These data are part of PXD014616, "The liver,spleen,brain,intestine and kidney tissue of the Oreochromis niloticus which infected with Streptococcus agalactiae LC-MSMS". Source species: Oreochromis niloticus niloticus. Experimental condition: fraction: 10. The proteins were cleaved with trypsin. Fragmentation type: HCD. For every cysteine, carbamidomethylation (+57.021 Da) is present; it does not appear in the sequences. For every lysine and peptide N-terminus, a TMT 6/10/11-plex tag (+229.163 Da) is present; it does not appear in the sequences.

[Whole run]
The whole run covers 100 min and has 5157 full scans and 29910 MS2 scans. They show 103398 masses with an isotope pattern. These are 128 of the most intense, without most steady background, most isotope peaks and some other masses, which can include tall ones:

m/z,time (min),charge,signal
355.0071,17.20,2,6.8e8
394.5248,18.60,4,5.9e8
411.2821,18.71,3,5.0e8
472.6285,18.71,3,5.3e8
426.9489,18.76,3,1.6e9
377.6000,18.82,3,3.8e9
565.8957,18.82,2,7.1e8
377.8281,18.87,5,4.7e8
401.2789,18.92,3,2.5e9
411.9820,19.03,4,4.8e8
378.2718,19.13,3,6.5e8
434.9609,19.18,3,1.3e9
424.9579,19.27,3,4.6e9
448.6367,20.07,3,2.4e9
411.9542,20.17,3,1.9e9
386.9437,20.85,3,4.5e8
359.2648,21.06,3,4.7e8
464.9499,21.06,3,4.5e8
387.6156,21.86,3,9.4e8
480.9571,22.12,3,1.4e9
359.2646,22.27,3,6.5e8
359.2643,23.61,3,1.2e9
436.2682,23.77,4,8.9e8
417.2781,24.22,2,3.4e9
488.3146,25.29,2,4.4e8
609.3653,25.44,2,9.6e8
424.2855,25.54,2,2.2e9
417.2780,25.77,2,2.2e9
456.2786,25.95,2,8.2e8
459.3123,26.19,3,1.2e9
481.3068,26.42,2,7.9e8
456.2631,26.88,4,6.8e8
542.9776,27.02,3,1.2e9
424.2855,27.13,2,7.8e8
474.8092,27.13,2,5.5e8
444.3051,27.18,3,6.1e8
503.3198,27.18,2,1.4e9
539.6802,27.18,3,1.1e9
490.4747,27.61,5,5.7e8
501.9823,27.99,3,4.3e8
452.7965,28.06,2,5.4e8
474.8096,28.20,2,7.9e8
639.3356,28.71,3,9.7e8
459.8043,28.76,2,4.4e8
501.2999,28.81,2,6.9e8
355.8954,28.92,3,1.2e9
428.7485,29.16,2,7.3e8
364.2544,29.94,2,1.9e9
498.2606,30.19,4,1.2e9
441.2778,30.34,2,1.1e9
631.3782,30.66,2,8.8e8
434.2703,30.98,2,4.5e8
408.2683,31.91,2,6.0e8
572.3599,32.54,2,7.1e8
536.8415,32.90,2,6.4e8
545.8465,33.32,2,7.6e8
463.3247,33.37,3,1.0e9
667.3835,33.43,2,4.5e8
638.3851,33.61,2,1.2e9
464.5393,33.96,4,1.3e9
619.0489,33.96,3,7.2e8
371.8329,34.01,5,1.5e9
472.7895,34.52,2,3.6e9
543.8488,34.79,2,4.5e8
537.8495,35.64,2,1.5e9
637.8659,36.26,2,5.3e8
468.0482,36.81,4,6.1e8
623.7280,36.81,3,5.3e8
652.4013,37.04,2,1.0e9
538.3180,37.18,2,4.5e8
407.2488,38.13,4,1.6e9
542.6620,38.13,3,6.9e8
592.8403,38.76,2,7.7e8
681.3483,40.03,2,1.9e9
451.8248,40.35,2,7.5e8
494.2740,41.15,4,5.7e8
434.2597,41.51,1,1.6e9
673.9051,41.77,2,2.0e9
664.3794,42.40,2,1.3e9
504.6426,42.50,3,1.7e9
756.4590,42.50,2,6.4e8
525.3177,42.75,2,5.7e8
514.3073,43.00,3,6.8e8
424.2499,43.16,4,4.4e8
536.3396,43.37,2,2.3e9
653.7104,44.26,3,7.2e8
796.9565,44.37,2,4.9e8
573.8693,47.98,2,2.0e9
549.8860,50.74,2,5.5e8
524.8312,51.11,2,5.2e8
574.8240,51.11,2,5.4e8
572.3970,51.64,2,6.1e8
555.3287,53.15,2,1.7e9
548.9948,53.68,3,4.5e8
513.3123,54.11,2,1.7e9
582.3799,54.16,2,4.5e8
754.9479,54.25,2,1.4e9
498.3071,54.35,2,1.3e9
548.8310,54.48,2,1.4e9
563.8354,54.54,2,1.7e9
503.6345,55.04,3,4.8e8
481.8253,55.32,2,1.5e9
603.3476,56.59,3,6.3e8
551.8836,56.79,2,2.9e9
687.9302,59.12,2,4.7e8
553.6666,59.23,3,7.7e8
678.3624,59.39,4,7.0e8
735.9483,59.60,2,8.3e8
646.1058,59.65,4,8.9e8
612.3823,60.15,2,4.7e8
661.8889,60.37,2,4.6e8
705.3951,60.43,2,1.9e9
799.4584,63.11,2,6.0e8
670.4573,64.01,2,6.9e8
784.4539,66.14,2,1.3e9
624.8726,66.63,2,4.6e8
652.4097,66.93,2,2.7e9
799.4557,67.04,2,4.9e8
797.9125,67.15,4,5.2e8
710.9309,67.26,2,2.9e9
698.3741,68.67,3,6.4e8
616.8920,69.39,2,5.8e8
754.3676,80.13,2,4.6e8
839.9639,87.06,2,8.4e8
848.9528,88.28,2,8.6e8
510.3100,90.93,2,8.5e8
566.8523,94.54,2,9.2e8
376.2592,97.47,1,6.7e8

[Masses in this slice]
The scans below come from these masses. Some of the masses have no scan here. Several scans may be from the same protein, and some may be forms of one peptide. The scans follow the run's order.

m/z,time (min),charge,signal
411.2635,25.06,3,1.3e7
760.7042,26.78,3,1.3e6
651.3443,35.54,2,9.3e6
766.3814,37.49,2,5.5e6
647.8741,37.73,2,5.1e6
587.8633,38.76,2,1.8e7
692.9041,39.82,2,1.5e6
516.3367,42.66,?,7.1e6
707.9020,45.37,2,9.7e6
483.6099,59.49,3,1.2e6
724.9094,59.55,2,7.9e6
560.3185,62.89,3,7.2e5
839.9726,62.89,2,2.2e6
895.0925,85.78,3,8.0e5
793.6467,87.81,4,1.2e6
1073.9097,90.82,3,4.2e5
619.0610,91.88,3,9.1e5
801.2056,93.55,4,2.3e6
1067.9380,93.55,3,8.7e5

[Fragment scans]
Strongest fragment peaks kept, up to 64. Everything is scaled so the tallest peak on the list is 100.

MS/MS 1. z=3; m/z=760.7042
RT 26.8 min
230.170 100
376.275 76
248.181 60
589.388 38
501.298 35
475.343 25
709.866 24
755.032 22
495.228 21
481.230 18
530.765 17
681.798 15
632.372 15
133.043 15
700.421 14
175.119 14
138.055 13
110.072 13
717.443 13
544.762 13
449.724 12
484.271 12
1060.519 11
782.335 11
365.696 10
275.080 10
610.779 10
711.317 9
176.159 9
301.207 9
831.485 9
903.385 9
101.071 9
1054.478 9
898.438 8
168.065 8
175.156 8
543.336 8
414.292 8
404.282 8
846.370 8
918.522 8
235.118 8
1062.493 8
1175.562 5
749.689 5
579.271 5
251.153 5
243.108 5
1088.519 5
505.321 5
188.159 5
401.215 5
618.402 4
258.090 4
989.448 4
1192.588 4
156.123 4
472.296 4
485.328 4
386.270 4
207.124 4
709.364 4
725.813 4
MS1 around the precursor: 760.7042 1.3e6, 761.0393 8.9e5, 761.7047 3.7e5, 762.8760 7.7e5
Candidates, best first:
1. RDPCACVCNSNQNVK	very high, 99%
From: Perforin 1.2 (LOC100693881, I3J629)
Fragment matches: imm. Q = 101.071, imm. C(cam) = 133.043, whole tag = 230.170, internal NQ = 243.108, b2++ = 251.153, internal PC = 258.090, internal CN = 275.080, y1 = 376.275, b1 = 386.270, y2 = 475.343, b2-NH3 = 484.271, b6++ = 495.228, b2 = 501.298, b7++ = 544.762, y3 = 589.388, b9++ = 681.798, y4-NH3 = 700.421, y4 = 717.443, parent-NH3+++ = 755.032, b11++ = 782.335, y5 = 831.485, b12++ = 846.370, b13++ = 903.385, y6 = 918.522, b6 = 989.448, a7 = 1060.519, b7 = 1088.519, y8-NH3 = 1175.562, y8 = 1192.588

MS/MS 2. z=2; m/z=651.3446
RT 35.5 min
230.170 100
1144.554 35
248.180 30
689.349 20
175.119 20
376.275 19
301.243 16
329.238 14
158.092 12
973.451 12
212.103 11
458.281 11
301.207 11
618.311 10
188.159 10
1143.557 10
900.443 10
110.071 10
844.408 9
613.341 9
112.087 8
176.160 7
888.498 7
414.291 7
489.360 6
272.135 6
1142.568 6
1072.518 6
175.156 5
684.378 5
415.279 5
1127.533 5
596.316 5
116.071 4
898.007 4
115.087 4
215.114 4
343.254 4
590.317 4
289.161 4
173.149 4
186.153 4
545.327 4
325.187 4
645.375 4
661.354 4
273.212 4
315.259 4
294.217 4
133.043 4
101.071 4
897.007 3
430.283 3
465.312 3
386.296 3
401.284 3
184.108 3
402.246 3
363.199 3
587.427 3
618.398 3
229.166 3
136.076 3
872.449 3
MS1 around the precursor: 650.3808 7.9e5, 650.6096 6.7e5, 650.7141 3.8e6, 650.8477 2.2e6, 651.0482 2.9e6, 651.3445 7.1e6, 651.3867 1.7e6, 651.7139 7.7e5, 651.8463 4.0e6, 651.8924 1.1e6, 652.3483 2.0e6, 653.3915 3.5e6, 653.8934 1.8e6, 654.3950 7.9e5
Candidates, best first:
1. VECAPNLGGR	very high, 99%
From: Perforin 1.2 (LOC100693881, I3J629)
Fragment matches: imm. R-NH3 = 112.087, imm. C(cam) = 133.043, y1-NH3 = 158.092, y1 = 175.119, y2-NH3 = 215.114, whole tag = 230.170, y3-NH3 = 272.135, y3 = 289.161, a1 = 301.243, internal PNL = 325.187, b1 = 329.238, y4 = 402.246, a2 = 430.283, b2 = 458.281, a3 = 590.317, y6-NH3 = 596.316, y6 = 613.341, b3 = 618.311, a4 = 661.354, y7 = 684.378, b4 = 689.349, y8 = 844.408, a6 = 872.449, b6 = 900.443, y9 = 973.451

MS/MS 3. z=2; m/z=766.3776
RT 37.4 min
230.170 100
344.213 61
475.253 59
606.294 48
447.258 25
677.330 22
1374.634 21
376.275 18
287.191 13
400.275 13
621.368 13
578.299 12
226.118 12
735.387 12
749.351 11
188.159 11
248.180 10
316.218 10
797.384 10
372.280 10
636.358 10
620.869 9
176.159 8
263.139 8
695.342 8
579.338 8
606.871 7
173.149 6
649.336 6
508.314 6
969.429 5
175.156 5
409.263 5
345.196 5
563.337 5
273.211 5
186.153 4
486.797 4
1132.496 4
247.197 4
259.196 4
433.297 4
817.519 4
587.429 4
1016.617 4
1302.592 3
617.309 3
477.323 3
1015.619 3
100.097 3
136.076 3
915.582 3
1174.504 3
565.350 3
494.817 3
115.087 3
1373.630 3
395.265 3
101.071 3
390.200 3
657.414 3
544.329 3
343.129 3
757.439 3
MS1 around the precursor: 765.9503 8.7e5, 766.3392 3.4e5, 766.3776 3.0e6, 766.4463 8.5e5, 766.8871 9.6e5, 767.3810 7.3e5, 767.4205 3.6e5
Candidates, best first:
1. GLYGDCCTK	high, 90%
From: Perforin 1.2 (LOC100693881, I3J629)
Fragment matches: imm. Y = 136.076, whole tag = 230.170, a1 = 259.196, b1 = 287.191, a2 = 372.280, y1 = 376.275, b2 = 400.275, y2 = 477.323, b3 = 563.337, b5 = 735.387, y4 = 797.384, y6 = 969.429, y7 = 1132.496

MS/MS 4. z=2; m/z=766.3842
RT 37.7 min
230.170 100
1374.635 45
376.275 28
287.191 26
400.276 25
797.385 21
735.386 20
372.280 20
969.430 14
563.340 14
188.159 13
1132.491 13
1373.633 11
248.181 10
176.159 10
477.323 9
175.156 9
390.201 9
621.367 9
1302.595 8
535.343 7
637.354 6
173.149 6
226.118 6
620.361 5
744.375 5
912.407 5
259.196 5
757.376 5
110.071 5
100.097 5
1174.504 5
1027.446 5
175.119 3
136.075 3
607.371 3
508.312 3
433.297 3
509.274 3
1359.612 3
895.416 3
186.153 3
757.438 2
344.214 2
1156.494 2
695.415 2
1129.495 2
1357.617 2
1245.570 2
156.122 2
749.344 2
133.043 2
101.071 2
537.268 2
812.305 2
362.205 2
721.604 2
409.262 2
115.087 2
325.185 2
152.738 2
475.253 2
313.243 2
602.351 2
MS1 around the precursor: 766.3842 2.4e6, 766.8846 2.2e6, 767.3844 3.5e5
Same precursor as scan 3 and at about the same time. Shared peaks include that scan's b2, b3, b5, y1, y2, y4, y6 and y7.
Candidates, best first:
1. GLYGDCCTK	very high, 99%
From: Perforin 1.2 (LOC100693881, I3J629)
Fragment matches: imm. C(cam) = 133.043, imm. Y = 136.075, whole tag = 230.170, a1 = 259.196, b1 = 287.191, a2 = 372.280, y1 = 376.275, b2 = 400.276, y2 = 477.323, a3 = 535.343, b3 = 563.340, b4-H2O = 602.351, b4 = 620.361, y3 = 637.354, b5 = 735.386, parent-H2O++ = 757.376, y4 = 797.385, b6 = 895.416, y5 = 912.407, y6 = 969.430, y7 = 1132.491, b8 = 1156.494, y8 = 1245.570

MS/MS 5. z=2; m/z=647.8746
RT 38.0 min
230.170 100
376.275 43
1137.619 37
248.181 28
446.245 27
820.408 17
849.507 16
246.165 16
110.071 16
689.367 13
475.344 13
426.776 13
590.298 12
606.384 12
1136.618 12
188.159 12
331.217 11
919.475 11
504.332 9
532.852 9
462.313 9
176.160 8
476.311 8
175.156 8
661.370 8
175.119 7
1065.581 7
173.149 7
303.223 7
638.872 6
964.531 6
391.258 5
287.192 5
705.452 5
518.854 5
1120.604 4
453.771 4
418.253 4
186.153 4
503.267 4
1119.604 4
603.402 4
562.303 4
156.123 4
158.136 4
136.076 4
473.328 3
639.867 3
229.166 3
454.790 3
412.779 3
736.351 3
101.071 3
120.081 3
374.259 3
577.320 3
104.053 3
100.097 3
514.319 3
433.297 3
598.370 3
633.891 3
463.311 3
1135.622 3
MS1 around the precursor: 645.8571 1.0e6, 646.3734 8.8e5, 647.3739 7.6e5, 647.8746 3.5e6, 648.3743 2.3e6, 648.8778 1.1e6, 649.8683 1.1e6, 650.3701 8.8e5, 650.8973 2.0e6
Candidates, best first:
1. TDGSVMVK	very high, 99%
From: Perforin 1.2 (LOC100693881, I3J629)
Fragment matches: imm. M = 104.053, whole tag = 230.170, a1 = 303.223, b1 = 331.217, y1 = 376.275, a2 = 418.253, b2 = 446.245, y2 = 475.344, b3 = 503.267, a4 = 562.303, b4 = 590.298, y3 = 606.384, parent-H2O++ = 638.872, a5 = 661.370, b5 = 689.367, y4 = 705.452, b6 = 820.408, y6 = 849.507, b7 = 919.475, y7 = 964.531

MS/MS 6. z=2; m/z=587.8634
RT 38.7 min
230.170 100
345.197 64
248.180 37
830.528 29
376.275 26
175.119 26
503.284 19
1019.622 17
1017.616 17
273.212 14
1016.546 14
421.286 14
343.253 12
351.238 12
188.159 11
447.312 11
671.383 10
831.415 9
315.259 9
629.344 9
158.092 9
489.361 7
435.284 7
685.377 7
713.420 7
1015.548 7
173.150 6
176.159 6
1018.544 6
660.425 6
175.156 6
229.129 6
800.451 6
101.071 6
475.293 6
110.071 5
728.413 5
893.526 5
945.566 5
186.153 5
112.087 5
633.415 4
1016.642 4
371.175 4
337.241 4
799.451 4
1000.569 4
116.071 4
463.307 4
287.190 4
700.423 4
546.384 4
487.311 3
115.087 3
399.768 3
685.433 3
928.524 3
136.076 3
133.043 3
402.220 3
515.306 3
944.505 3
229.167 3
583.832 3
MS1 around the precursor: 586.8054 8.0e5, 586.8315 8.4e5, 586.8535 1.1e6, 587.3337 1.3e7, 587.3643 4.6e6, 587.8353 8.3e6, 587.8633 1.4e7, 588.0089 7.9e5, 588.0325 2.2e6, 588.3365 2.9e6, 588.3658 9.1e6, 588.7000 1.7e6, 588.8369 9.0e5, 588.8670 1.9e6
Candidates, best first:
1. N[Deamidated]GLNVAK	very high, 99%
From: Tetraspanin (zgc:64051, I3JW61)
Fragment matches: whole tag = 230.170, b1 = 345.197, y1 = 376.275, b2 = 402.220, y2 = 447.312, a3 = 487.311, b3 = 515.306, y3 = 546.384, b4 = 629.344, y4 = 660.425, a5 = 700.423, b5 = 728.413, b6 = 799.451, y6 = 830.528

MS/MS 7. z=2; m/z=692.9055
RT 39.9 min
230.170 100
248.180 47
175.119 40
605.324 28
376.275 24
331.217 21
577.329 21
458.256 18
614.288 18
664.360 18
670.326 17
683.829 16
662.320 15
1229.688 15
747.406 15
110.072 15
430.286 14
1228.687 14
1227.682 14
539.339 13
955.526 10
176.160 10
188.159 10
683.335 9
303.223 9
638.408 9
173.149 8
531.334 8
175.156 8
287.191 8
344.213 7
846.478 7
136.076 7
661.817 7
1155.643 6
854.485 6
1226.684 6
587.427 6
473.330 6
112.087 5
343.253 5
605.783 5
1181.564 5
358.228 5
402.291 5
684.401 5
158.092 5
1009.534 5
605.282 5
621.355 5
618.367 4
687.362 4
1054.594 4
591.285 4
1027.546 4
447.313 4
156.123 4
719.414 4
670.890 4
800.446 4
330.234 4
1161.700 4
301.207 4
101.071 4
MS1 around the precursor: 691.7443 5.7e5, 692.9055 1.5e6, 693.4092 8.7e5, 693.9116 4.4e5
Candidates, best first:
1. TVTSEVYK	very high, 99%
From: Mixed lineage kinase domain like pseudokinase (MLKL, I3JXL0)
Fragment matches: imm. Y = 136.076, whole tag = 230.170, a1 = 303.223, b1 = 331.217, y1 = 376.275, a2 = 402.291, b2 = 430.286, b3 = 531.334, y2 = 539.339, b4 = 618.367, y3 = 638.408, parent-NH3++ = 684.401, a5 = 719.414, b5 = 747.406, b6 = 846.478, y5 = 854.485, y6 = 955.526, b7 = 1009.534, y7 = 1054.594

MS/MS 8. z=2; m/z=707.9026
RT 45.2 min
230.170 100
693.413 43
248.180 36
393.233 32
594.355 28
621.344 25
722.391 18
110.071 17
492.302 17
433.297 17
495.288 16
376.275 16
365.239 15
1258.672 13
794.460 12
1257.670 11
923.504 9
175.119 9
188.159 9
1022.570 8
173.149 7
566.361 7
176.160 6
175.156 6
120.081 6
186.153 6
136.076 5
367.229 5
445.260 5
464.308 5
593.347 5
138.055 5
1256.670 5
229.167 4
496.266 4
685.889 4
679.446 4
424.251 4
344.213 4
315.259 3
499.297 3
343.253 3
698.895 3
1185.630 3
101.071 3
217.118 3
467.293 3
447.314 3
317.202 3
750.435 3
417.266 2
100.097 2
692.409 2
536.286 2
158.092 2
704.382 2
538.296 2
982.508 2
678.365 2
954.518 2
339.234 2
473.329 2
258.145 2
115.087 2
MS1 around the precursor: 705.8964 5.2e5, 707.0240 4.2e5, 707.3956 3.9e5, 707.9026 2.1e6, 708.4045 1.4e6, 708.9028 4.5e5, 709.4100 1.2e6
Candidates, best first:
1. YVETPYGK	very high, 99%
From: S-methyl-5'-thioadenosine phosphorylase (MTAP, A0A669DRS7)
Fragment matches: imm. Y = 136.076, whole tag = 230.170, a1 = 365.239, y1 = 376.275, b1 = 393.233, y2 = 433.297, a2 = 464.308, b2 = 492.302, a3 = 593.347, b3 = 621.344, y4 = 693.413, parent-H2O++ = 698.895, b4-H2O = 704.382, b4 = 722.391, y5 = 794.460, y6 = 923.504, a6 = 954.518, b6 = 982.508, y7 = 1022.570

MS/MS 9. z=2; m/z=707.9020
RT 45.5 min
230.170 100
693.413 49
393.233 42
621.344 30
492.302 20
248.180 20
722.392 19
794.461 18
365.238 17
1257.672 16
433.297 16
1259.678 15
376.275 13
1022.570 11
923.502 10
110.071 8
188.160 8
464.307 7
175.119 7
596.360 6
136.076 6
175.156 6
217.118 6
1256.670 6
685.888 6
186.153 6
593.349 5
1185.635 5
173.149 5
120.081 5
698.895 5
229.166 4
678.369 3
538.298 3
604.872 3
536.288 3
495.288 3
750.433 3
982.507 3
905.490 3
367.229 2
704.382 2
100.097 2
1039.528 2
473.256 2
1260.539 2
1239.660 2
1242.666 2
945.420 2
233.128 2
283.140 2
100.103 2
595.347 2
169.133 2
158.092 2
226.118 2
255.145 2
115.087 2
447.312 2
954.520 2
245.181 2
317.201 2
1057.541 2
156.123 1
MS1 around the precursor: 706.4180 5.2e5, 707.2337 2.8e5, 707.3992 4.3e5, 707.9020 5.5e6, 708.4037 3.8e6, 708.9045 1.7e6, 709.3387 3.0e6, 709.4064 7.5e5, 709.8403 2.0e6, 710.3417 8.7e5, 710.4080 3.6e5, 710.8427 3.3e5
Same precursor as scan 8 and at about the same time. Shared peaks include scan 8's b4, b6, y1, y2, y4, y5, y6 and y7.
Candidates, best first:
1. YVETPYGK	very high, 99%
From: S-methyl-5'-thioadenosine phosphorylase (MTAP, A0A669DRS7)
Fragment matches: imm. Y = 136.076, whole tag = 230.170, a1 = 365.238, y1 = 376.275, b1 = 393.233, y2 = 433.297, a2 = 464.307, b2 = 492.302, a3 = 593.349, y3 = 596.360, b3 = 621.344, y4 = 693.413, parent-H2O++ = 698.895, b4-H2O = 704.382, b4 = 722.392, y5 = 794.461, y6-H2O = 905.490, y6 = 923.502, b6 = 982.507, y7 = 1022.570, b7 = 1039.528

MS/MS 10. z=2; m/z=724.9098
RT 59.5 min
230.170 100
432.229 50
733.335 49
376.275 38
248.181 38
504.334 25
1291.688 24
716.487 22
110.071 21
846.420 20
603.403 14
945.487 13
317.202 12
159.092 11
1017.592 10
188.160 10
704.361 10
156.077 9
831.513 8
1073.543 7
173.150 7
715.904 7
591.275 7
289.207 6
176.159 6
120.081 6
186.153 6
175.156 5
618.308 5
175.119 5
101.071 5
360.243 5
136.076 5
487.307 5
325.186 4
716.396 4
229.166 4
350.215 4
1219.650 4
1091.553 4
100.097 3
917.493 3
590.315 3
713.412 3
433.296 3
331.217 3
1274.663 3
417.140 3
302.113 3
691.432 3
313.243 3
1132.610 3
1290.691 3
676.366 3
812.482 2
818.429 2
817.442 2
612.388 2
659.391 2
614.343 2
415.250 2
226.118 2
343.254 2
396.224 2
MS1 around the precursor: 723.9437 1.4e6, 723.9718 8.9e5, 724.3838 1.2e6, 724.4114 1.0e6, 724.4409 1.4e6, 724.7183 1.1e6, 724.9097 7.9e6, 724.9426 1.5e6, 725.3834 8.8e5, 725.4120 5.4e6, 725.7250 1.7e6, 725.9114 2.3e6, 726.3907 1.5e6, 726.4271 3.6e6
Candidates, best first:
1. SDWDLVQK	very high, 99%
From: Tetraspanin (zgc:64051, I3JW61)
Fragment matches: imm. Q = 101.071, imm. W = 159.092, whole tag = 230.170, a1 = 289.207, internal DW = 302.113, b1 = 317.202, y1 = 376.275, internal DWD = 417.140, b2 = 432.229, y2-NH3 = 487.307, y2 = 504.334, a3 = 590.315, y3 = 603.403, b3 = 618.308, parent-H2O++ = 715.904, parent-NH3++ = 716.396, y4 = 716.487, b4 = 733.335, a5 = 818.429, y5 = 831.513, b5 = 846.420, a6 = 917.493, b6 = 945.487, y6 = 1017.592, b7 = 1073.543, y7 = 1132.610

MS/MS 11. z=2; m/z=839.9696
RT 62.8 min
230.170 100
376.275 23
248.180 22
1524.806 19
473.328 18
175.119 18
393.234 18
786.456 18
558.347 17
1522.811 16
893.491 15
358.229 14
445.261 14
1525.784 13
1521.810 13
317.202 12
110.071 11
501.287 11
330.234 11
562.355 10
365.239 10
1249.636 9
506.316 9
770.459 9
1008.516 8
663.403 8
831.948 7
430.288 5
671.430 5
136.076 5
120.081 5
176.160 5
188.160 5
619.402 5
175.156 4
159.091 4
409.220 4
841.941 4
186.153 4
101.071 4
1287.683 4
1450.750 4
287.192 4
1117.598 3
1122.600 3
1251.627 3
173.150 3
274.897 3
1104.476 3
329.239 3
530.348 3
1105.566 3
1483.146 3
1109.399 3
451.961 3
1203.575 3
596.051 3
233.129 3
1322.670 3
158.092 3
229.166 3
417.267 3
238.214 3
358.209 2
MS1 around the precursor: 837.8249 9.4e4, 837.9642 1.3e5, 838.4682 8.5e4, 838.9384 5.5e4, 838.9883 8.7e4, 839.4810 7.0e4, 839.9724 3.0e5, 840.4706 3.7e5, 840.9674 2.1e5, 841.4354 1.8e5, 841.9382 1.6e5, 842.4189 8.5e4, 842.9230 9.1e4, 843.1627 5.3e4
Candidates, best first:
1. GASIIDTETWK	very high, 98%
From: Perforin 1.2 (LOC100693881, I3J629)
Fragment matches: imm. W = 159.091, whole tag = 230.170, b1 = 287.192, a2 = 330.234, b2 = 358.229, y1 = 376.275, a3 = 417.267, b3 = 445.261, a4 = 530.348, b4 = 558.347, y2 = 562.355, y3 = 663.403, b5 = 671.430, b6 = 786.456, y5 = 893.491, y6 = 1008.516, b9 = 1117.598

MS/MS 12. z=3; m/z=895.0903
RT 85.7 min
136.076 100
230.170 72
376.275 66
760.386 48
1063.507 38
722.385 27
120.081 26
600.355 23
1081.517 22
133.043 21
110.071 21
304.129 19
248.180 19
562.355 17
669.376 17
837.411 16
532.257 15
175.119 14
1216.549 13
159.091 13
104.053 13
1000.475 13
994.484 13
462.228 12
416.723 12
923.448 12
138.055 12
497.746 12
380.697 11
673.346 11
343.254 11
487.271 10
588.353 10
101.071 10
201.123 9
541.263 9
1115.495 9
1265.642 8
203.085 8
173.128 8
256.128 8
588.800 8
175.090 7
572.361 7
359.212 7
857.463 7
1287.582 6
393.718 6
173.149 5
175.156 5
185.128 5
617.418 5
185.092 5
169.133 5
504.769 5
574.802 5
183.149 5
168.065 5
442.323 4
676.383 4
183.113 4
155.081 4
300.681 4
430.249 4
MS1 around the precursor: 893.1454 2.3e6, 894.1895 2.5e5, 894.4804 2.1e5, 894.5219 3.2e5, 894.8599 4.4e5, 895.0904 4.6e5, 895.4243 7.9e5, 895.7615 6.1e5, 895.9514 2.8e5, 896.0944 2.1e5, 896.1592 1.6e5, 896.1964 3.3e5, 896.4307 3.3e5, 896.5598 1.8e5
Candidates, best first:
1. EAGLCYASIAMATDYDCWK	very high, 99%
From: S-methyl-5'-thioadenosine phosphorylase (MTAP, A0A669DRS7)
Fragment matches: imm. M = 104.053, imm. C(cam) = 133.043, imm. Y = 136.076, imm. W = 159.091, internal SI-CO = 173.128, internal AM-CO = 175.090, internal SI-H2O = 183.113, internal IA = 185.128, internal SI = 201.123, internal AM = 203.085, whole tag = 230.170, b1 = 359.212, y1 = 376.275, b2 = 430.249, b3 = 487.271, y2 = 562.355, a4 = 572.361, b4 = 600.355, y3 = 722.385, b5 = 760.386, y4 = 837.411, b6 = 923.448, b7 = 994.484, y5 = 1000.475, b8-H2O = 1063.507, b8 = 1081.517, y6 = 1115.495, y7 = 1216.549, b10 = 1265.642, y8 = 1287.582

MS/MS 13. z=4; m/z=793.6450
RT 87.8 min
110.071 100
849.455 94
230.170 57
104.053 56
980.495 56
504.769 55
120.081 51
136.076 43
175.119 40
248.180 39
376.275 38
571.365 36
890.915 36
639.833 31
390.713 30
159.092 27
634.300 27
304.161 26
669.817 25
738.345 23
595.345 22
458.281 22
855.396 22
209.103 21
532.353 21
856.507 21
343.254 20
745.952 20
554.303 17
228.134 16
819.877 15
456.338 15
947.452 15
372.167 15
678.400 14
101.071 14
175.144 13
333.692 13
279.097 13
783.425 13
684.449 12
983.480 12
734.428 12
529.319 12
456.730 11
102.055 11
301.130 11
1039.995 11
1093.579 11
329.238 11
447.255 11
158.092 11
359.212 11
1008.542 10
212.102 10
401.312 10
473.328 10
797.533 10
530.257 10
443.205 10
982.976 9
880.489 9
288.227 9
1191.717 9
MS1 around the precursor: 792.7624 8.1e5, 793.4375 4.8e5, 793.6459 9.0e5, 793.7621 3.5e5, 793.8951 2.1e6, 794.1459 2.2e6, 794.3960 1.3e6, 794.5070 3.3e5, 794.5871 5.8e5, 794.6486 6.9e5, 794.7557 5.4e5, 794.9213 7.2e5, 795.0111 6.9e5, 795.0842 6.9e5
Candidates, best first:
1. EVIYDMLNALAAYHAPEEPERPEER	very high, 99%
From: E3 ubiquitin-protein ligase HUWE1 (HUWE1, I3K1Y5)
Fragment matches: imm. E = 102.055, imm. M = 104.053, imm. H = 110.071, imm. Y = 136.076, y1-NH3 = 158.092, y1 = 175.119, internal HA = 209.103, internal LN = 228.134, whole tag = 230.170, internal YD = 279.097, internal YH = 301.130, y2 = 304.161, b1 = 359.212, internal AYH = 372.167, internal AAYH = 443.205, y7++ = 456.730, b2 = 458.281, y4 = 530.257, b3 = 571.365, y10++ = 634.300, y11++ = 669.817, b4 = 734.428, y12++ = 738.345, y13++ = 819.877, b5 = 849.455, y14++ = 855.396, y15++ = 890.915, y16++ = 947.452, b6 = 980.495, y17++ = 982.976, y17++ iso1 = 983.480, y18++ = 1039.995, b7 = 1093.579

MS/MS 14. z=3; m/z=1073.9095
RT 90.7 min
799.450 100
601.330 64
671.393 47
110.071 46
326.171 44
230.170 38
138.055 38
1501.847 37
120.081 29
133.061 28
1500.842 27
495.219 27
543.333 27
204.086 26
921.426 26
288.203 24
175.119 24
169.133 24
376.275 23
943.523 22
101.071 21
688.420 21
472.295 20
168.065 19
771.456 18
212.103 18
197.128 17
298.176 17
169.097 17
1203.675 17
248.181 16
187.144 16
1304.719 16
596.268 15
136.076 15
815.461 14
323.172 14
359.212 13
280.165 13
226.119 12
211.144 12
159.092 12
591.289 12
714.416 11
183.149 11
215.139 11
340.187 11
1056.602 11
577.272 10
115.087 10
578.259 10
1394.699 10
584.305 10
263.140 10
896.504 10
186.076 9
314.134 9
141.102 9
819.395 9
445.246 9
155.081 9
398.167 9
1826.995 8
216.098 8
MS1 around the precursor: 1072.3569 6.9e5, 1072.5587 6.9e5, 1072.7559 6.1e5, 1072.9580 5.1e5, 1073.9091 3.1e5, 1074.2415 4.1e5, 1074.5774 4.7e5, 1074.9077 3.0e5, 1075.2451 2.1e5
Candidates, best first:
1. ELAQQPPQGDTPLDPVTFIQTLPSELR	very high, 99%
From: E3 ubiquitin-protein ligase HUWE1 (HUWE1, I3K1Y5)
Fragment matches: imm. Q = 101.071, imm. F = 120.081, y1 = 175.119, whole tag = 230.170, internal PVT-H2O = 280.165, y2 = 288.203, internal PVT = 298.176, internal DTP = 314.134, internal QPP = 323.172, internal PLD = 326.171, b1 = 359.212, internal PQGD = 398.167, internal PVTF = 445.246, b2 = 472.295, internal PPQGD = 495.219, b3 = 543.333, y5-NH3 = 584.305, internal PPQGDT = 596.268, y5 = 601.330, b4 = 671.393, y6 = 714.416, a5 = 771.456, b5 = 799.450, y7 = 815.461, b6 = 896.504, y8 = 943.523, y9 = 1056.602, y10 = 1203.675, y11 = 1304.719, b11 = 1394.699, y13 = 1500.842, y13 iso1 = 1501.847

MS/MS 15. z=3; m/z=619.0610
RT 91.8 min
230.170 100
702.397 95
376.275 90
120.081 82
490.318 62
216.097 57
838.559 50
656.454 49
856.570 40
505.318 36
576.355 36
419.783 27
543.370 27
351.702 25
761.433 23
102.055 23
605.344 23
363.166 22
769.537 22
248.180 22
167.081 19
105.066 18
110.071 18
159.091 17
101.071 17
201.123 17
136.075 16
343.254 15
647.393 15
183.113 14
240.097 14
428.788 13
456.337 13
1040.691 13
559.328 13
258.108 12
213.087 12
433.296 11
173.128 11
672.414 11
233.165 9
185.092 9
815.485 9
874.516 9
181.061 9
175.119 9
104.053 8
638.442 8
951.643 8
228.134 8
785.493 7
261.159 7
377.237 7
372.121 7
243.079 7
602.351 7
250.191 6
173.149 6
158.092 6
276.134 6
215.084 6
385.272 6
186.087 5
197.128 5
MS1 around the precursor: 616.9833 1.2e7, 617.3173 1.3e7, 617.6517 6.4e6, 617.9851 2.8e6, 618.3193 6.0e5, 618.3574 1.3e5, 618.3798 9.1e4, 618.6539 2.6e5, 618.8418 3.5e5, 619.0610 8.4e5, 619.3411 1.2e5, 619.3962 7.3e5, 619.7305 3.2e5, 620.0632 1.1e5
Candidates, best first:
1. LLSLISIALPDNK	very high, 99%
From: E3 ubiquitin-protein ligase HUWE1 (HUWE1, I3K1Y5)
Fragment matches: whole tag = 230.170, b1 = 343.254, y4++ = 351.702, y1 = 376.275, b2 = 456.337, y2 = 490.318, b3 = 543.370, y3 = 605.344, b4-H2O = 638.442, b4 = 656.454, y4 = 702.397, b5 = 769.537, y5 = 815.485, b6-H2O = 838.559, b6 = 856.570, b7-H2O = 951.643, b8 = 1040.691

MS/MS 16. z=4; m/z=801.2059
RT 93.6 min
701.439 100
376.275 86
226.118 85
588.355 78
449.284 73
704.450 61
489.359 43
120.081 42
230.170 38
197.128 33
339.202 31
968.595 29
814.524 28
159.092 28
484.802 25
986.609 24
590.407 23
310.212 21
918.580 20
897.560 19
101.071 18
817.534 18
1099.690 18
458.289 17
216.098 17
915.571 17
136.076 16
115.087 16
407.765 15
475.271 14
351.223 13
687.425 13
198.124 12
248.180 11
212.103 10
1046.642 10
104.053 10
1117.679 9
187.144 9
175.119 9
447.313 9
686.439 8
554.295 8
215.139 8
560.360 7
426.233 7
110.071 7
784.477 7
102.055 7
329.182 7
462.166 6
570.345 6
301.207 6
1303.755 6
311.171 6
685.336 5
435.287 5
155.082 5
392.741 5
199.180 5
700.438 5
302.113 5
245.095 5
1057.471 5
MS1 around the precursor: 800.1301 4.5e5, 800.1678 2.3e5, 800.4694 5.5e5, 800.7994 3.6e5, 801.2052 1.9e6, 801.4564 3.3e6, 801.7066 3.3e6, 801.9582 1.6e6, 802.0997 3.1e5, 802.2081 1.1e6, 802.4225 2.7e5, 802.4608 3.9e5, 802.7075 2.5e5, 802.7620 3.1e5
Candidates, best first:
1. ASSILLTAIPQISQMDWAQTINTLK	very high, 99%
From: S-methyl-5'-thioadenosine phosphorylase (MTAP, A0A669DRS7)
Fragment matches: imm. Q = 101.071, imm. M = 104.053, imm. W = 159.092, internal LT-CO = 187.144, internal LT-H2O = 197.128, internal PQ-CO = 198.124, internal LT = 215.139, internal SQ = 216.098, internal PQ = 226.118, whole tag = 230.170, b1 = 301.207, internal DW = 302.113, internal QIS-H2O = 311.171, internal QIS = 329.182, internal IPQ = 339.202, y1 = 376.275, internal PQIS = 426.233, internal SQMD = 462.166, b3 = 475.271, y2 = 489.359, internal PQISQ = 554.295, a4 = 560.360, b4-H2O = 570.345, b4 = 588.355, y3 = 590.407, internal PQISQM = 685.336, y4-H2O = 686.439, y4-NH3 = 687.425, b5 = 701.439, y4 = 704.450, b6 = 814.524, y5 = 817.534, b7-H2O = 897.560, b7 = 915.571, y6 = 918.580, b8-H2O = 968.595, b8 = 986.609, y7 = 1046.642, b9 = 1099.690, y8 = 1117.679, y9 = 1303.755

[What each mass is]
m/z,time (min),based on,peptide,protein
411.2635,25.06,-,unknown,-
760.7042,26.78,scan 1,RDPCACVCNSNQNVK,Perforin 1.2 (I3J629)
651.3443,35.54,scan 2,VECAPNLGGR,Perforin 1.2 (I3J629)
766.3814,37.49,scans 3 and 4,GLYGDCCTK,Perforin 1.2 (I3J629)
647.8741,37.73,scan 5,TDGSVMVK,Perforin 1.2 (I3J629)
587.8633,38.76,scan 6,N[Deamidated]GLNVAK,Tetraspanin (I3JW61)
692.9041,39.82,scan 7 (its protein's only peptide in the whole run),TVTSEVYK,MLKL (rests on one peptide)
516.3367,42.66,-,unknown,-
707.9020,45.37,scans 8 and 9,YVETPYGK,MTAP
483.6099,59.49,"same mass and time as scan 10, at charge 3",SDWDLVQK,Tetraspanin (I3JW61)
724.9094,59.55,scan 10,SDWDLVQK,Tetraspanin (I3JW61)
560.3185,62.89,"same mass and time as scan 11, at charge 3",GASIIDTETWK,Perforin 1.2 (I3J629)
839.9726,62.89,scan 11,GASIIDTETWK,Perforin 1.2 (I3J629)
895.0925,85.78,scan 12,EAGLCYASIAMATDYDCWK,MTAP
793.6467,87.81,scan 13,EVIYDMLNALAAYHAPEEPERPEER,HUWE1
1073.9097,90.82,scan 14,ELAQQPPQGDTPLDPVTFIQTLPSELR,HUWE1
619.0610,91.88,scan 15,LLSLISIALPDNK,HUWE1
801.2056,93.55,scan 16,ASSILLTAIPQISQMDWAQTINTLK,MTAP
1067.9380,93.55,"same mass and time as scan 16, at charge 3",ASSILLTAIPQISQMDWAQTINTLK,MTAP

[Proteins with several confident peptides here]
- Scans 1, 2, 3, 4, 5 and 11: 5 peptides of Perforin 1.2 (LOC100693881, I3J629). These scans cover residues 119-129, 448-462, 484-500 and 581-590 of its 633 residues.
- Scans 6 and 10: 2 peptides of Tetraspanin (zgc:64051, I3JW61). These scans cover residues 120-126 and 138-145 of its 233 residues.
- Scans 8, 9, 12 and 16: 3 peptides of S-methyl-5'-thioadenosine phosphorylase (MTAP, A0A669DRS7). These scans cover residues 55-62, 229-247 and 269-293 of its 305 residues.
- Scans 13, 14 and 15: 3 peptides of E3 ubiquitin-protein ligase HUWE1 (HUWE1, I3K1Y5). These scans cover residues 2036-2060, 3145-3171 and 3625-3637 of its 4575 residues.